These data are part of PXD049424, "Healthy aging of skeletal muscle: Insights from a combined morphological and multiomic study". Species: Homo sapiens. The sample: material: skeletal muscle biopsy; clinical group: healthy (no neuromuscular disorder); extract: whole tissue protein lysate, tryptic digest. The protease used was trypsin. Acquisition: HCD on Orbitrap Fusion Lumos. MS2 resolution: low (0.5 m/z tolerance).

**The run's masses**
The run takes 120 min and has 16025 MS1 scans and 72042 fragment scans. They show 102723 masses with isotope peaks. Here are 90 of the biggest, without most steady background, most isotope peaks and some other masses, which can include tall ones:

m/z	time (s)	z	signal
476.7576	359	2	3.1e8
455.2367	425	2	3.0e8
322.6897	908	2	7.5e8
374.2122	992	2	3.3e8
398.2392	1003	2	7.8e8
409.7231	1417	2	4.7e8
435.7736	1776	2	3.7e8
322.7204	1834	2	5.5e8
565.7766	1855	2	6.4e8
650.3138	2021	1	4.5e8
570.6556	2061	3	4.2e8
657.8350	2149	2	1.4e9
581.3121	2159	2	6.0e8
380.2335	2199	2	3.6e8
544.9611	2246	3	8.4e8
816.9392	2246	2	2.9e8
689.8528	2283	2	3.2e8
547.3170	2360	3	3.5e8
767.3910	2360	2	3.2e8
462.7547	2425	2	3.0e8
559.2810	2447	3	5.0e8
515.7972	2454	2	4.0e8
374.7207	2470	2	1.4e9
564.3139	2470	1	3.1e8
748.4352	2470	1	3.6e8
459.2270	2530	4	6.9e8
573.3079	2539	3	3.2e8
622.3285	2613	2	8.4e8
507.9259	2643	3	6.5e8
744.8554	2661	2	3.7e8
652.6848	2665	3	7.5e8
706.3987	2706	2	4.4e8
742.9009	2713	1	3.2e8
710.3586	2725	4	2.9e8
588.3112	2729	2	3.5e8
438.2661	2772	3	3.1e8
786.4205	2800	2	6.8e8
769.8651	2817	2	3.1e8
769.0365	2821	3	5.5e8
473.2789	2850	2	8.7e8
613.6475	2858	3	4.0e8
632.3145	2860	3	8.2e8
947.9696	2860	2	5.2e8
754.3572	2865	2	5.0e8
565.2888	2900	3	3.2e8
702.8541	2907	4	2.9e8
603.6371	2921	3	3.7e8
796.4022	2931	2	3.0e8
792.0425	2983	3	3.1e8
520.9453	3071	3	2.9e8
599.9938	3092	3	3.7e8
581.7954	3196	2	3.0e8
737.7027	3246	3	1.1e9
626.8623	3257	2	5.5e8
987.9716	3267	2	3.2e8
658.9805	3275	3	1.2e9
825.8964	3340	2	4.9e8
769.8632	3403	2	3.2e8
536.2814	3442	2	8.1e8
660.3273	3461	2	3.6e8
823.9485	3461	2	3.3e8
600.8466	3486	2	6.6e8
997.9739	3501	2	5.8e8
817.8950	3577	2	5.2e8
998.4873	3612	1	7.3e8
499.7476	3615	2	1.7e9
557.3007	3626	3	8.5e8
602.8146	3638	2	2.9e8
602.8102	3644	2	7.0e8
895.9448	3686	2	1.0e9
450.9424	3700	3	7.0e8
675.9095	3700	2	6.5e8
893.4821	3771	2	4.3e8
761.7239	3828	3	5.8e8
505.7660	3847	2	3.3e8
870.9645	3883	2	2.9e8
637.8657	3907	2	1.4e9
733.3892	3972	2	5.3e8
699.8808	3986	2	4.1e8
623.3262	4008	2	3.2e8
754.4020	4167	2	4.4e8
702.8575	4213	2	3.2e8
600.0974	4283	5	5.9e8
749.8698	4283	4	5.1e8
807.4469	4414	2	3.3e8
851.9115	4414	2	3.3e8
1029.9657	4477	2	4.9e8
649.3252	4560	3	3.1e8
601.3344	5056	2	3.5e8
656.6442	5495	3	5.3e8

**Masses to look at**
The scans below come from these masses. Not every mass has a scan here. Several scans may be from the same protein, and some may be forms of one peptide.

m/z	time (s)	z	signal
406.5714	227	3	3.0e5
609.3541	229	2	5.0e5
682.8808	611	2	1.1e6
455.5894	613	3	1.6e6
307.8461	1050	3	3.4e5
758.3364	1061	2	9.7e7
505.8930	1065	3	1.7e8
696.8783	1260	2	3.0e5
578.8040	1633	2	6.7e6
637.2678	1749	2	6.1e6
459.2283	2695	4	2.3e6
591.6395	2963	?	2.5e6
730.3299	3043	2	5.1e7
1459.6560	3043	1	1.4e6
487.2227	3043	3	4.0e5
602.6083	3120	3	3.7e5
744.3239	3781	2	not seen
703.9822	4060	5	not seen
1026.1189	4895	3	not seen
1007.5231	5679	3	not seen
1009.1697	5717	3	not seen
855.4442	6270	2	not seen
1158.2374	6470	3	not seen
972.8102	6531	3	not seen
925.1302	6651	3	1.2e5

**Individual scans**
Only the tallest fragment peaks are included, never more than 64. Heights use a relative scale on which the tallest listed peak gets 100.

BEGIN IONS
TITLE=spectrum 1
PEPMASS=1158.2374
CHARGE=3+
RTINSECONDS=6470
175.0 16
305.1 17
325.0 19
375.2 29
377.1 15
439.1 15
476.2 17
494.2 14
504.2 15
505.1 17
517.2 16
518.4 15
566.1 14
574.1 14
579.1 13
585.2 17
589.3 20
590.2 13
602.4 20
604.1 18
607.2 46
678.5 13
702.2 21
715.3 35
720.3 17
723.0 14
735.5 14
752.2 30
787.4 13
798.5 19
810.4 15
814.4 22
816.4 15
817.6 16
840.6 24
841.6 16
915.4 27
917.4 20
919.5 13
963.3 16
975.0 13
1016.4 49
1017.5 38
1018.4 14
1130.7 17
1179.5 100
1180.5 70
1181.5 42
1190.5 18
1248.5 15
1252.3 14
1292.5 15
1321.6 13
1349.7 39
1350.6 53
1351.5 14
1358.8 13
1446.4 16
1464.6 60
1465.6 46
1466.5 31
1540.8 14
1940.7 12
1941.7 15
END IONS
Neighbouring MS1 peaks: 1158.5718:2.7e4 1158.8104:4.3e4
Assignments: 175.0 (y1); 375.2 (y3); 504.2 (y4); 752.2 (y6); 915.4 (y7); 1016.4 (y8); 1179.5 (y9); 1292.5 (y10); 1349.7 (y11); 1464.6 (y12); 607.2 (b6); 720.3 (b7); 1321.6 (b12); 589.3 (b6-18); 1540.8 (b27-18^2); 1017.5 (y8 13C); 1180.5 (y9 13C); 1465.6 (y12 13C)
Top hit: IATSAYIPLNNYLVFNDVDGLYTYTFEAER
Confidence in the match: 0.90
Source protein: NEDD8-activating enzyme E1 catalytic subunit (UBA3, Q8TBC4)

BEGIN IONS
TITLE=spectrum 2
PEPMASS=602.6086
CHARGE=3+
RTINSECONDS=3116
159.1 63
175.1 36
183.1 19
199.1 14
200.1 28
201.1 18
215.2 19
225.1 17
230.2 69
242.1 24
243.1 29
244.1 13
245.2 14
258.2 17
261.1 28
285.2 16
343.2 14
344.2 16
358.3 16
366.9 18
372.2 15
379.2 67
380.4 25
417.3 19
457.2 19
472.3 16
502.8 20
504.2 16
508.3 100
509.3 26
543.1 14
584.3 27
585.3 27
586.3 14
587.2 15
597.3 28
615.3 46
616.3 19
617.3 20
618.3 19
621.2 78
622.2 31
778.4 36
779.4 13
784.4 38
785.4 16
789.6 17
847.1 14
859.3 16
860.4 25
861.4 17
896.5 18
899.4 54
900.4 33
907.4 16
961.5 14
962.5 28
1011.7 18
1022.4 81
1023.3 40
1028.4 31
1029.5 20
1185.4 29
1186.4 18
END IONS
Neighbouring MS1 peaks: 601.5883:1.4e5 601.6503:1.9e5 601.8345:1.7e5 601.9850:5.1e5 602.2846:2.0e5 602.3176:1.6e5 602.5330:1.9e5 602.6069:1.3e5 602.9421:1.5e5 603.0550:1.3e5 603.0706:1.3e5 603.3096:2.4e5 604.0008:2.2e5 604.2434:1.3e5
Assignments: 175.1 (y1); 379.2 (y3); 508.3 (y4); 621.2 (y5); 784.4 (y6); 899.4 (y7); 1028.4 (y8); 457.2 (b4); 615.3 (b6); 778.4 (b7); 907.4 (b8); 1022.4 (b9); 1185.4 (b10); 502.8 (b9-18^2); 584.3 (b10-18^2); 509.3 (y4 13C); 616.3 (b6 13C); 622.2 (y5 13C); 779.4 (b7 13C); 785.4 (y6 13C); 900.4 (y7 13C); 1023.3 (b9 13C); 1029.5 (y8 13C); 1186.4 (b10 13C)
Top hit: N[Deamidated]RGQGTYEDYLEGFR
Confidence in the match: 0.65
Could also be: NRGQ[Deamidated]GTYEDYLEGFR, probability 0.35
The doubt is over which residue is modified.
Source protein: Myosin light chain 6B (MYL6B, P14649)

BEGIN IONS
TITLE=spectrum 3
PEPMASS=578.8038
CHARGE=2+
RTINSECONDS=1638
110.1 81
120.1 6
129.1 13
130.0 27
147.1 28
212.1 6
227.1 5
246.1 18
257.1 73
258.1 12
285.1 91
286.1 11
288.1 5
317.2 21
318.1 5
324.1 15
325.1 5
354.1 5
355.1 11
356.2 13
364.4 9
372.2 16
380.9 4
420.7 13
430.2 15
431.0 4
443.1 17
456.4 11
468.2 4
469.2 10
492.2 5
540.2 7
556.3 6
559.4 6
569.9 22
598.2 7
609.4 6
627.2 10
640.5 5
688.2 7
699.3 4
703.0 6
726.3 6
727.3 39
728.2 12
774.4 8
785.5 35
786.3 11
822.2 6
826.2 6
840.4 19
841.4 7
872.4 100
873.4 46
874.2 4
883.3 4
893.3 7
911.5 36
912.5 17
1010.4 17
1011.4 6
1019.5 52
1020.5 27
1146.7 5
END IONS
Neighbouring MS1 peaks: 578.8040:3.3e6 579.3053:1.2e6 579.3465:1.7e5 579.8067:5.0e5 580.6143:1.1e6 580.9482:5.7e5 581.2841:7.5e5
Assignments: 147.1 (y1); 246.1 (y2); 317.2 (y3); 430.2 (y4); 559.4 (y5); 688.2 (y6); 785.5 (y7); 872.4 (y8); 1019.5 (y9); 285.1 (b2); 372.2 (b3); 469.2 (b4); 598.2 (b5); 727.3 (b6); 364.4 (b6^2); 840.4 (b7); 420.7 (b7^2); 911.5 (b8); 456.4 (b8^2); 1010.4 (b9); 129.1 (y1-18); 130.0 (y1-17); 354.1 (b3-18); 257.1 (a2); 699.3 (a6); 569.9 (precursor-18^2); 120.1 (imm. F); 728.2 (b6 13C); 786.3 (y7 13C); 841.4 (b7 13C); 873.4 (y8 13C); 912.5 (b8 13C); 1011.4 (b9 13C); 1020.5 (y9 13C)
Top hit: HFSPEEIAVK
Confidence in the match: 0.99
Source protein: Heat shock protein beta-6 (HSPB6, O14558)

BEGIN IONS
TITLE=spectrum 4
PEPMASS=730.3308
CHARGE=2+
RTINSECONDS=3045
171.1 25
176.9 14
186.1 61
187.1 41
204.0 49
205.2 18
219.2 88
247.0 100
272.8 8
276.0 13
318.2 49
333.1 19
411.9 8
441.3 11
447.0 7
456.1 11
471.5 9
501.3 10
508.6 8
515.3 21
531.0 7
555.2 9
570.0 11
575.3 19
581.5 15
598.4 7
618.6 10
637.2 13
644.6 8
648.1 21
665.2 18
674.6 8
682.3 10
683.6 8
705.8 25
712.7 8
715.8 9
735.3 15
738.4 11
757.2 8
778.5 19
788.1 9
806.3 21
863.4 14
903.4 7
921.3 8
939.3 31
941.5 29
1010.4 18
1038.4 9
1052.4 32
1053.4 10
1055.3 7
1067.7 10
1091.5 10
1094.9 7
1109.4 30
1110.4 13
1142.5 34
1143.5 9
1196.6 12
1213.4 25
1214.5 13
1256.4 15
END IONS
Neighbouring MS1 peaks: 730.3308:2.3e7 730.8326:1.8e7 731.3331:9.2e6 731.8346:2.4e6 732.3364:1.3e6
Assignments: 204.0 (y2); 778.5 (y7); 941.5 (y8); 471.5 (y8^2); 1055.3 (y9); 1142.5 (y10); 1213.4 (y11); 247.0 (b2); 318.2 (b3); 682.3 (b6); 939.3 (b8); 1052.4 (b9); 1109.4 (b10); 555.2 (b10^2); 1256.4 (b11); 186.1 (y2-18); 333.1 (y3-18); 1038.4 (y9-17); 598.4 (y11-18^2); 665.2 (b6-17); 921.3 (b8-18); 219.2 (a2); 1053.4 (b9 13C); 1110.4 (b10 13C); 1143.5 (y10 13C); 1214.5 (y11 13C)
Top hit: DMASNYKELGFQG
Confidence in the match: 0.99
Source protein: Myoglobin (MB, P02144)

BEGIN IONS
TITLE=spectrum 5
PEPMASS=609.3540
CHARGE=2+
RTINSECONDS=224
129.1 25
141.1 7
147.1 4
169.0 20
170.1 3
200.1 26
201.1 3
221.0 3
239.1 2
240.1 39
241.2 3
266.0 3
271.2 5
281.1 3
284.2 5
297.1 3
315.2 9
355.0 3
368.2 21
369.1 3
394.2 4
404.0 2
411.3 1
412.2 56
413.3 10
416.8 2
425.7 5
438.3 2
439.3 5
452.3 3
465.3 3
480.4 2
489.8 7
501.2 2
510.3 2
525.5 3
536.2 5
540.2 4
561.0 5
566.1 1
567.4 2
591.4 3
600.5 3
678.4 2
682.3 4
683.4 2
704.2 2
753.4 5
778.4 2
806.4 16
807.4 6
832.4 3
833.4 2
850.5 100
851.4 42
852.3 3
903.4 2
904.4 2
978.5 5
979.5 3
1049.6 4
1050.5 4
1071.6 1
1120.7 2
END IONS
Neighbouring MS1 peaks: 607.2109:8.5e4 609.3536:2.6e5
Assignments: 147.1 (y1); 315.2 (y3); 412.2 (y4); 540.2 (y6); 682.3 (y8); 753.4 (y9); 850.5 (y10); 425.7 (y10^2); 978.5 (y11); 489.8 (y11^2); 1049.6 (y12); 169.0 (b2); 240.1 (b3); 368.2 (b4); 806.4 (b10); 1071.6 (b13); 129.1 (y1-18); 200.1 (y2-18); 297.1 (y3-18); 394.2 (y4-18); 832.4 (y10-18); 141.1 (a2); 778.4 (a10); 369.1 (b4 13C); 413.3 (y4 13C); 683.4 (y8 13C); 807.4 (b10 13C); 851.4 (y10 13C); 979.5 (y11 13C)
Top hit: PAAKPAAAGAPPAK
Confidence in the match: 0.99
Source protein: Myosin light chain 6B (MYL6B, P14649)

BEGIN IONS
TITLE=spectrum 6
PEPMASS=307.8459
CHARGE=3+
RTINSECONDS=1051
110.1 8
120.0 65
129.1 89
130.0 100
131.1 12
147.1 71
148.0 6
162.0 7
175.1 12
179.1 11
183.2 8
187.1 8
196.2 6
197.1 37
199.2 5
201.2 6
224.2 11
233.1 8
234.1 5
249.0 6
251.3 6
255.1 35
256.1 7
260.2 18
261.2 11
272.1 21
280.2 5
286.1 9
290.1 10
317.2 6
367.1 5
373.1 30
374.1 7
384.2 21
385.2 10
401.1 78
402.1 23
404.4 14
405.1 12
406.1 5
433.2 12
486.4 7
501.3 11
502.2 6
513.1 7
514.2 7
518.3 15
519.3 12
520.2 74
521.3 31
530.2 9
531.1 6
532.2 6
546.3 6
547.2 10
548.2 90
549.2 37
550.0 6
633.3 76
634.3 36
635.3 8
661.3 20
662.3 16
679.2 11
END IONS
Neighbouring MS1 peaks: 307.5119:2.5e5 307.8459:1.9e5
Assignments: 175.1 (y1); 401.1 (y3); 548.2 (y4); 661.3 (y5); 384.2 (y3-17); 233.1 (a2); 120.0 (imm. F); 402.1 (y3 13C); 549.2 (y4 13C)
Top hit: EMIFLIR
Confidence in the match: 0.95
Source protein: T cell receptor delta variable 1 (TRDV1, A0A1B0GX56)

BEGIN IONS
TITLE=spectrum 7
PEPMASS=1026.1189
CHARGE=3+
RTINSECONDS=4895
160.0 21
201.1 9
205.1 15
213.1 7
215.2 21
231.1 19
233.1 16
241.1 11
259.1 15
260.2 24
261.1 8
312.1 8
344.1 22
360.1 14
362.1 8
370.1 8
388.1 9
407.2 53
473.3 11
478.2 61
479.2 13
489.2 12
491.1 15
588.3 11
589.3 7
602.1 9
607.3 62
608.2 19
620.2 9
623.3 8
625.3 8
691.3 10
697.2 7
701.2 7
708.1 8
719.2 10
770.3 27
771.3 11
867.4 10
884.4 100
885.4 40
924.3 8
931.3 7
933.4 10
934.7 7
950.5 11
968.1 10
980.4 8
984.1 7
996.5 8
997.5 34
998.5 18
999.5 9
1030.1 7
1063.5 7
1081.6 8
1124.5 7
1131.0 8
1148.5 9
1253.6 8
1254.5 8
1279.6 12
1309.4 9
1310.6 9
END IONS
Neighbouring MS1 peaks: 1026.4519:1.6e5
Assignments: 260.2 (y2); 407.2 (y3); 478.2 (y4); 607.3 (y5); 770.3 (y6); 884.4 (y7); 997.5 (y8); 1148.5 (y9); 233.1 (b2); 362.1 (b3); 491.1 (b4); 620.2 (b5); 719.2 (b6); 360.1 (b6^2); 344.1 (b3-18); 602.1 (b5-18); 701.2 (b6-18); 931.3 (b8-18); 205.1 (a2); 691.3 (a6); 479.2 (y4 13C); 608.2 (y5 13C); 771.3 (y6 13C); 885.4 (y7 13C); 998.5 (y8 13C)
Top hit: MTEEEVETVLAGHEDSNGC[Trioxidation]INYEAFLK
Confidence in the match: 0.80
Source protein: Myosin light chain 6B (MYL6B, P14649), if the peptide is right

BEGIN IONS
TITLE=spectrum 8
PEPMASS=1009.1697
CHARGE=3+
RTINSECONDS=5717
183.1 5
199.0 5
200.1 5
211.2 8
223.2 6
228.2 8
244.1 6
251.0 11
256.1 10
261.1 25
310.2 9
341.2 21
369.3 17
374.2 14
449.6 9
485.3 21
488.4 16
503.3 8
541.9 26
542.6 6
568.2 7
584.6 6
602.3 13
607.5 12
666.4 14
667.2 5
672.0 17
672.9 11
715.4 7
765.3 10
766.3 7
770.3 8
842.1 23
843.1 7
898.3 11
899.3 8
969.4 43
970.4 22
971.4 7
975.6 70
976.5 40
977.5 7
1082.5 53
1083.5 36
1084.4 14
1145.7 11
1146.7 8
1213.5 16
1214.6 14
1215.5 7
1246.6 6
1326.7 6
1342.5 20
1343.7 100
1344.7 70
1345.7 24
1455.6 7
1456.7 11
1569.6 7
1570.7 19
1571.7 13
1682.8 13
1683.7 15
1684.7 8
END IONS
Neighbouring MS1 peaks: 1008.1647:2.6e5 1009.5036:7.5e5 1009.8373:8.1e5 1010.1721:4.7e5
Assignments: no ion series assigned
Top hit: none found

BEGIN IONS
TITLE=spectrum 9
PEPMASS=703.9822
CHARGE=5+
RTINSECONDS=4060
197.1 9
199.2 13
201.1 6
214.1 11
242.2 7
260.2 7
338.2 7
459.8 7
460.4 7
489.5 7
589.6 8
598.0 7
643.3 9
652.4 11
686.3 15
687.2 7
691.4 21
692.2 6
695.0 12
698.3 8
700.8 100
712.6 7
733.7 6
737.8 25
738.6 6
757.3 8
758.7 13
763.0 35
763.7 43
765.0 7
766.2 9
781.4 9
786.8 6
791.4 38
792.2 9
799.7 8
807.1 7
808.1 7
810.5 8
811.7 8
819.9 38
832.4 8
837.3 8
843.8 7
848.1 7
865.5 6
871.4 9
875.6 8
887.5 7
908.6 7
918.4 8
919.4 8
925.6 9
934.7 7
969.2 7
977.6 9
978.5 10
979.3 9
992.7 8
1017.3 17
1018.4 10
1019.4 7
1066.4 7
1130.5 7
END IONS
Assignments: no ion series assigned
Top hit: unidentified

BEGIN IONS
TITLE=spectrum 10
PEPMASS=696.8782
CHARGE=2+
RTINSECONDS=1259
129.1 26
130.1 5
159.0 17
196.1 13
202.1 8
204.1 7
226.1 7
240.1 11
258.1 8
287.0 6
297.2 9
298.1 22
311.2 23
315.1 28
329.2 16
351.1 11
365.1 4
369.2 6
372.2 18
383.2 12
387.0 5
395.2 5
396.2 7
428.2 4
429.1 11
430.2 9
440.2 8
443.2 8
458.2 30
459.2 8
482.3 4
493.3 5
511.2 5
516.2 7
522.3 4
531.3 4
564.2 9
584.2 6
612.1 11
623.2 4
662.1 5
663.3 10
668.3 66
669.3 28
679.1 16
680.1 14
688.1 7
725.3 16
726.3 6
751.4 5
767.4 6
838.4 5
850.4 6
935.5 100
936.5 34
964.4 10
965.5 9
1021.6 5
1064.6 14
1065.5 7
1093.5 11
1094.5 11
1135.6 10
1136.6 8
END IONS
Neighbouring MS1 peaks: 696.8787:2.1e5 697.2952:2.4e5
Assignments: 372.2 (y3); 443.2 (y4); 668.3 (y6); 767.4 (y7); 838.4 (y8); 935.5 (y9); 1064.6 (y10); 1135.6 (y11); 329.2 (b3); 458.2 (b4); 725.3 (b7); 1021.6 (b10); 511.2 (b10^2); 129.1 (y1-18); 240.1 (b2-18); 311.2 (b3-18); 440.2 (b4-18); 459.2 (b4 13C); 669.3 (y6 13C); 726.3 (b7 13C); 936.5 (y9 13C); 1065.5 (y10 13C); 1136.6 (y11 13C)
Top hit: [Formyl]-TKAEPAVPQAPQK
Confidence in the match: 0.70
Could also be: TK[Formyl]AEPAVPQAPQK, probability 0.10; T[Formyl]KAEPAVPQAPQK, probability 0.05
The doubt is over which residue is modified.
Source protein: Myosin light chain 6B (MYL6B, P14649)

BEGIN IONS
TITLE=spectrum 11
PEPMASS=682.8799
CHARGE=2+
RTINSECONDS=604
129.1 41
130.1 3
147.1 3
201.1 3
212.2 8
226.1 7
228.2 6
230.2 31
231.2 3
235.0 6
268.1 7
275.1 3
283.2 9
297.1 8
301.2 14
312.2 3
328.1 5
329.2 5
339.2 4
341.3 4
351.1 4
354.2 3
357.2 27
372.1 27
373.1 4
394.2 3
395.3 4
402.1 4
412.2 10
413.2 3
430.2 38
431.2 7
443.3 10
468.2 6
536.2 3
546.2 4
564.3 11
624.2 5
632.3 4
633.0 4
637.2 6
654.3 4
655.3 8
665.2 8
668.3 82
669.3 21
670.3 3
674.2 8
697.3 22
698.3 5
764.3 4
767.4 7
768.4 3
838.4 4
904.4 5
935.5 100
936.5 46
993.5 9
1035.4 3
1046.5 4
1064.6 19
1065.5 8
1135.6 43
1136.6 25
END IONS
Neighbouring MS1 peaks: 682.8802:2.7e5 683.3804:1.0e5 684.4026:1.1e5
Assignments: 147.1 (y1); 275.1 (y2); 372.1 (y3); 443.3 (y4); 668.3 (y6); 767.4 (y7); 838.4 (y8); 935.5 (y9); 468.2 (y9^2); 1064.6 (y10); 1135.6 (y11); 632.3 (y12^2); 230.2 (b2); 301.2 (b3); 430.2 (b4); 697.3 (b7); 993.5 (b10); 129.1 (y1-18); 354.2 (y3-18); 1046.5 (y10-18); 212.2 (b2-18); 283.2 (b3-18); 412.2 (b4-18); 904.4 (b9-18); 674.2 (precursor-18^2); 373.1 (y3 13C); 431.2 (b4 13C); 669.3 (y6 13C); 698.3 (b7 13C); 768.4 (y7 13C); 936.5 (y9 13C); 1065.5 (y10 13C); 1136.6 (y11 13C)
Top hit: TKAEPAVPQAPQK
Confidence in the match: 0.99
Source protein: Myosin light chain 6B (MYL6B, P14649)

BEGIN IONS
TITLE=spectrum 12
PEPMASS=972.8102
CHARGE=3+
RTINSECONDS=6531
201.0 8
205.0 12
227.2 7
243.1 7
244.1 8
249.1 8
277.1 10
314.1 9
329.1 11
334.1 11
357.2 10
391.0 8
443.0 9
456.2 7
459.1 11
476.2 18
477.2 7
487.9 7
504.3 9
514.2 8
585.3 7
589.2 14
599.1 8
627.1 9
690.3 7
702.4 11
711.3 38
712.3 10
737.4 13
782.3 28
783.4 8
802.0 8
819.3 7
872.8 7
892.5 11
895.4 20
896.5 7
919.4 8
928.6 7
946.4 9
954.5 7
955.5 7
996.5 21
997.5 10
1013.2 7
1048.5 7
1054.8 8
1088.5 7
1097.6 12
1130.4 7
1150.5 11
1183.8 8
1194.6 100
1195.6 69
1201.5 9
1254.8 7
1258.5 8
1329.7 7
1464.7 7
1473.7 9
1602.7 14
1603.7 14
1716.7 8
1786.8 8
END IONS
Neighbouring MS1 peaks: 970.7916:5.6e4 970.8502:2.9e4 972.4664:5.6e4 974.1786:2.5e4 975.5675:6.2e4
Assignments: 711.3 (y5); 782.3 (y6); 895.4 (y7); 996.5 (y8); 1097.6 (y9); 1194.6 (y10); 1602.7 (y11); 802.0 (y11^2); 1786.8 (y13); 1150.5 (y18^2); 205.0 (b2); 334.1 (b3); 391.0 (b4); 504.3 (b5); 946.4 (b9); 1130.4 (b11); 1201.5 (b12); 1254.8 (y20-18^2); 476.2 (a5); 712.3 (y5 13C); 783.4 (y6 13C); 896.5 (y7 13C); 997.5 (y8 13C); 1195.6 (y10 13C); 1603.7 (y11 13C)
Top hit: FGEGLLEAELAALC[Glutathione]PTTLAPYYLR
Confidence in the match: 0.90
Source protein: Heat shock protein beta-6 (HSPB6, O14558)

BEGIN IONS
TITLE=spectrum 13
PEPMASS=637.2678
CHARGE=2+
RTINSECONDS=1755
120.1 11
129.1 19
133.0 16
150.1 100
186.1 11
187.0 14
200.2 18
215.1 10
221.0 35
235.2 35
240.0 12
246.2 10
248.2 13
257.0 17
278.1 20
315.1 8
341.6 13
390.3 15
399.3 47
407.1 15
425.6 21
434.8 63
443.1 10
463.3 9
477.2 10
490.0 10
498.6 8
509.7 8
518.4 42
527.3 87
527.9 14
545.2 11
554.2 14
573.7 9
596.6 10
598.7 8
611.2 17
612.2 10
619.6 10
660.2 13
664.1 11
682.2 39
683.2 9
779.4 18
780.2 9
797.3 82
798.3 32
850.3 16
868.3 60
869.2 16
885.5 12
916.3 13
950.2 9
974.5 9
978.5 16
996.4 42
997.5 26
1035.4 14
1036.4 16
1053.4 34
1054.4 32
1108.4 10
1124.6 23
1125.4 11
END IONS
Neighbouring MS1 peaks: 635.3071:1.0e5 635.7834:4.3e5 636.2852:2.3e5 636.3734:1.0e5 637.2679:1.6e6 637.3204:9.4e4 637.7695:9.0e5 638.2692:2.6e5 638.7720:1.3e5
Assignments: 150.1 (y1); 221.0 (y2); 278.1 (y3); 477.2 (y5); 235.2 (b2); 407.1 (b4); 554.2 (b5); 611.2 (b6); 682.2 (b7); 797.3 (b8); 399.3 (b8^2); 868.3 (b9); 434.8 (b9^2); 996.4 (b10); 1053.4 (b11); 527.3 (b11^2); 1124.6 (b12); 779.4 (b8-18); 978.5 (b10-18); 1035.4 (b11-18); 1036.4 (b11-17); 850.3 (b9-18 or y9-17); 120.1 (imm. F); 683.2 (b7 13C); 780.2 (b8-18 13C); 798.3 (b8 13C); 869.2 (b9 13C); 997.5 (b10 13C); 1125.4 (b12 13C)
Top hit: HPGDFGADAQGAM
Confidence in the match: 0.99
Source protein: Myoglobin (MB, P02144)

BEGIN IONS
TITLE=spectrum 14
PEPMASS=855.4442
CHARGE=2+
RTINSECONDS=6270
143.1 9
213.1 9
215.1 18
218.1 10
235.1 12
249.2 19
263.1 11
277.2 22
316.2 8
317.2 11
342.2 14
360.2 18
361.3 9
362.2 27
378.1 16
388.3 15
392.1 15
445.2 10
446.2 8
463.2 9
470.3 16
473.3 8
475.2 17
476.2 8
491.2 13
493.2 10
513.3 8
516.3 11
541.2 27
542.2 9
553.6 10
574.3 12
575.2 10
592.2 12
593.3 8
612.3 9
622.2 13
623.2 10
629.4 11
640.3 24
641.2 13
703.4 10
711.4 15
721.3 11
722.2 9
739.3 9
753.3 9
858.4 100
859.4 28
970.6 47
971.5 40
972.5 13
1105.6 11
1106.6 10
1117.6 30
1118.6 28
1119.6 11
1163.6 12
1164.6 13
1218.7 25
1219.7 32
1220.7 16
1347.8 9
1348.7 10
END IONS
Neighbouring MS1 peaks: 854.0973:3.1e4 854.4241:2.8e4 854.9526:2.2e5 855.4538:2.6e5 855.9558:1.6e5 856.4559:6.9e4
Assignments: no ion series assigned
Top hit: unidentified

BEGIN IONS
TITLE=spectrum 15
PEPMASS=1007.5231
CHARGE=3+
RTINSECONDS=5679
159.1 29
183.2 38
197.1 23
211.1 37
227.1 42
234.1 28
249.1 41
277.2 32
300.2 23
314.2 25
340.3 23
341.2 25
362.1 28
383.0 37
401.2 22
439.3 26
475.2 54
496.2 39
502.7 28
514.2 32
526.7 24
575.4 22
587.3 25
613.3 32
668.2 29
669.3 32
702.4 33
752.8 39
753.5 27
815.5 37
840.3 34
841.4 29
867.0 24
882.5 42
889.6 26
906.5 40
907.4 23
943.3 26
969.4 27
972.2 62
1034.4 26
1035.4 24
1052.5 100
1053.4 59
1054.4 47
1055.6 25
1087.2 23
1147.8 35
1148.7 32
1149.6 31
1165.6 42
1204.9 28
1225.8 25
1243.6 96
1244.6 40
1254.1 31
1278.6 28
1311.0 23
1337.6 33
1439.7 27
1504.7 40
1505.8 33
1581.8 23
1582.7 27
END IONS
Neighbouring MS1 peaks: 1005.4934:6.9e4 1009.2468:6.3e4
Assignments: 587.3 (y5); 906.5 (y8); 1034.4 (y9); 575.4 (y10^2); 1278.6 (y11); 1581.8 (y14); 889.6 (y16^2); 1204.9 (y21^2); 1254.1 (y22^2); 1311.0 (y23^2); 314.2 (b3); 401.2 (b4); 514.2 (b5); 613.3 (b6); 882.5 (b8); 1243.6 (b11); 1439.7 (b13); 341.2 (y3-18); 668.2 (y6-18); 383.0 (b4-18); 496.2 (b5-18); 907.4 (y8 13C); 1244.6 (b11 13C); 1582.7 (y14 13C)
Top hit: [Formyl]-IDGSLVIRPYTPVTSDEDQGYVDLVIK
Confidence in the match: 0.85
Source protein: NADH-cytochrome b5 reductase 1 (CYB5R1, Q9UHQ9)

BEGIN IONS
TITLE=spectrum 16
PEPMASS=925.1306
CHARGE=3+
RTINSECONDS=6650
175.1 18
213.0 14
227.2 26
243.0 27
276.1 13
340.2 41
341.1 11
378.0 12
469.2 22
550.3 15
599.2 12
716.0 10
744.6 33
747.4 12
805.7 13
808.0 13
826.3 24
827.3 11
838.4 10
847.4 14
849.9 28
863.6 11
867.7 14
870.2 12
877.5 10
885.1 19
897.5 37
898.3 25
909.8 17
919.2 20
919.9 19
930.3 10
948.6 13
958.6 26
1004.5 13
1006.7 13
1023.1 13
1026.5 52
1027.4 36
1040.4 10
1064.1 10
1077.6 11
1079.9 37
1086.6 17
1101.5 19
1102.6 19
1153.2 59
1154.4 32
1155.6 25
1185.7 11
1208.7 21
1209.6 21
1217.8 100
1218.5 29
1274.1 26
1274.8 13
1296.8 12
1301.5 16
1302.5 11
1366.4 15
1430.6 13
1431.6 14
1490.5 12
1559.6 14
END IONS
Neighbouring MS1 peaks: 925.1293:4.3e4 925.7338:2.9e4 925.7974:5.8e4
Assignments: 175.1 (y1); 550.3 (y4); 826.3 (y6); 897.5 (y7); 1026.5 (y8); 1301.5 (y10); 1430.6 (y11); 716.0 (y11^2); 1559.6 (y12); 958.6 (y15^2); 1079.9 (y17^2); 1153.2 (y18^2); 1217.8 (y19^2); 1274.1 (y20^2); 849.9 (y20^3); 227.2 (b2); 340.2 (b3); 469.2 (b4); 1101.5 (b9); 1208.7 (y19-18^2); 919.2 (precursor-18^3); 827.3 (y6 13C); 898.3 (y7 13C); 1027.4 (y8 13C); 1302.5 (y10 13C); 1431.6 (y11 13C)
Top hit: [Formyl]-VVIEFNKDQLEEFKEAFELFDR
Confidence in the match: 0.85
Source protein: Myosin light chain 6B (MYL6B, P14649)

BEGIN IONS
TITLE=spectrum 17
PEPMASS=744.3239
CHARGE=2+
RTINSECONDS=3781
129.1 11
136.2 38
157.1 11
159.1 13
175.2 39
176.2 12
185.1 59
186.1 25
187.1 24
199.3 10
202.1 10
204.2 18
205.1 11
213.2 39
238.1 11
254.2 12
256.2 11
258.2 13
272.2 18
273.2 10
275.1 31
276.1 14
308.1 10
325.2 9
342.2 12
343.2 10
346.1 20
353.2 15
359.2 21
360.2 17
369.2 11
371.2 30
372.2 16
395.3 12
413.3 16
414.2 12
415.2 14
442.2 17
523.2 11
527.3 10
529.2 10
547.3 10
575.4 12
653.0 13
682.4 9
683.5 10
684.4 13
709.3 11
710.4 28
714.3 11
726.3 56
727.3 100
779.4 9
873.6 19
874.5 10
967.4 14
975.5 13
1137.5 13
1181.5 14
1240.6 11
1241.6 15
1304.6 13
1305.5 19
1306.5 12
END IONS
Assignments: 204.2 (y2); 275.1 (b2); 346.1 (b3); 547.3 (b5); 710.4 (b6); 967.4 (b8); 1137.5 (b10); 415.2 (b4-18); 529.2 (b5-18); 136.2 (imm. Y)
Top hit: [Formyl]-DMASNYKELGFQG
Confidence in the match: 0.40
Source protein: Myoglobin (MB, P02144), if the peptide is right

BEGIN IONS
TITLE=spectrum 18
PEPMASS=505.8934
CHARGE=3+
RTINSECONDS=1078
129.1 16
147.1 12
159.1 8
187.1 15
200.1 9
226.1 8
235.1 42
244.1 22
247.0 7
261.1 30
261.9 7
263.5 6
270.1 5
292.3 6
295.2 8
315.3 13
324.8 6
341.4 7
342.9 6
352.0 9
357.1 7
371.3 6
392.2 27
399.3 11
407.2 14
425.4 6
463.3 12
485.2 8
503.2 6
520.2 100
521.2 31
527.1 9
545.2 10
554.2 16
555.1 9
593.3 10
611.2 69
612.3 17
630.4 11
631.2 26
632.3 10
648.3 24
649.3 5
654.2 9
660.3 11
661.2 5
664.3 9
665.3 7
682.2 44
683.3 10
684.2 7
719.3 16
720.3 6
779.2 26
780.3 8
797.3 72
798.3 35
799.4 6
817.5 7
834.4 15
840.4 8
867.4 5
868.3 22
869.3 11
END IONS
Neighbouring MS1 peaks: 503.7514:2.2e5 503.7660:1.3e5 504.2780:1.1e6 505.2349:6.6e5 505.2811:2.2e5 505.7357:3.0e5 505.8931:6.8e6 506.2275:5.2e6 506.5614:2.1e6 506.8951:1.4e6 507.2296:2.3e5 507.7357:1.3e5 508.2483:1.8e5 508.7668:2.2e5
Relative to scan 13, this peptide measures about 242.14 Da heavier. Shared peaks include scan 13's b4, b5, b6, b7, b8, b8^2, b9 and b11^2. Moved by the same mass: that scan's y1 to 392.2 (y3 here), y2 to 463.3 (y4 here), y3 to 520.2 (y5 here), y5 to 719.3 (y7 here).
Assignments: 147.1 (y1); 261.1 (y2); 392.2 (y3); 463.3 (y4); 520.2 (y5); 648.3 (y6); 324.8 (y6^2); 719.3 (y7); 834.4 (y8); 235.1 (b2); 292.3 (b3); 407.2 (b4); 554.2 (b5); 611.2 (b6); 682.2 (b7); 797.3 (b8); 399.3 (b8^2); 868.3 (b9); 527.1 (b11^2); 129.1 (y1-18); 244.1 (y2-17); 503.2 (y5-17); 631.2 (y6-17); 593.3 (b6-18); 664.3 (b7-18); 521.2 (y5 13C); 612.3 (b6 13C); 632.3 (y6-17 13C); 649.3 (y6 13C); 683.3 (b7 13C); 720.3 (y7 13C); 798.3 (b8 13C); 869.3 (b9 13C)
Top hit: HPGDFGADAQGAMNK
Confidence in the match: 0.99
Source protein: Myoglobin (MB, P02144)

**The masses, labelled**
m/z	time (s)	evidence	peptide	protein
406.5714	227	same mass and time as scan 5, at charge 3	PAAKPAAAGAPPAK	MYL6B
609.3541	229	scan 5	PAAKPAAAGAPPAK	MYL6B
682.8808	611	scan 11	TKAEPAVPQAPQK	MYL6B
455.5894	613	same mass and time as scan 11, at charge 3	TKAEPAVPQAPQK	MYL6B
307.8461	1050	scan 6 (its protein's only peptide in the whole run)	EMIFLIR	TRDV1 (rests on one peptide)
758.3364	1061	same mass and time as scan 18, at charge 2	HPGDFGADAQGAMNK	MB
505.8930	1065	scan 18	HPGDFGADAQGAMNK	MB
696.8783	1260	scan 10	[Formyl]-TKAEPAVPQAPQK (site uncertain)	MYL6B
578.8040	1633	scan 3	HFSPEEIAVK	HSPB6
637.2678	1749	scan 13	HPGDFGADAQGAM	MB
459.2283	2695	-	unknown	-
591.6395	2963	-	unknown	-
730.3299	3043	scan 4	DMASNYKELGFQG	MB
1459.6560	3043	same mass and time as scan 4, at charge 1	DMASNYKELGFQG	MB
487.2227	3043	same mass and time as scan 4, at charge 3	DMASNYKELGFQG	MB
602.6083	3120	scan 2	N[Deamidated]RGQGTYEDYLEGFR (site uncertain)	MYL6B
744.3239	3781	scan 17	[Formyl]-DMASNYKELGFQG (only a guess)	MB, if the peptide is right
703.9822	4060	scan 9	unknown	-
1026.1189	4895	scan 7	MTEEEVETVLAGHEDSNGC[Trioxidation]INYEAFLK (uncertain)	MYL6B, if the peptide is right
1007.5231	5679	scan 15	[Formyl]-IDGSLVIRPYTPVTSDEDQGYVDLVIK	CYB5R1
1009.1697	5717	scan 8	unknown	-
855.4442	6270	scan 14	unknown	-
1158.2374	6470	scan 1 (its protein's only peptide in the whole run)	IATSAYIPLNNYLVFNDVDGLYTYTFEAER	UBA3 (rests on one peptide)
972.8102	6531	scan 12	FGEGLLEAELAALC[Glutathione]PTTLAPYYLR	HSPB6
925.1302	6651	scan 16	[Formyl]-VVIEFNKDQLEEFKEAFELFDR	MYL6B

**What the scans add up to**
- Scans 2, 5, 10, 11 and 16: 4 peptides of Myosin light chain 6B (MYL6B, P14649). These scans cover residues 20-46, 57-78 and 137-151 of its 208 residues. Scan 7 may belong here too.
- Scans 3 and 12: 2 peptides of Heat shock protein beta-6 (HSPB6, O14558). These scans cover residues 33-56 and 82-91 of its 160 residues.
- Scans 4, 13 and 18: 3 peptides of Myoglobin (MB, P02144). These scans cover residues 120-134 and 142-154 of its 154 residues. Scan 17 may belong here too.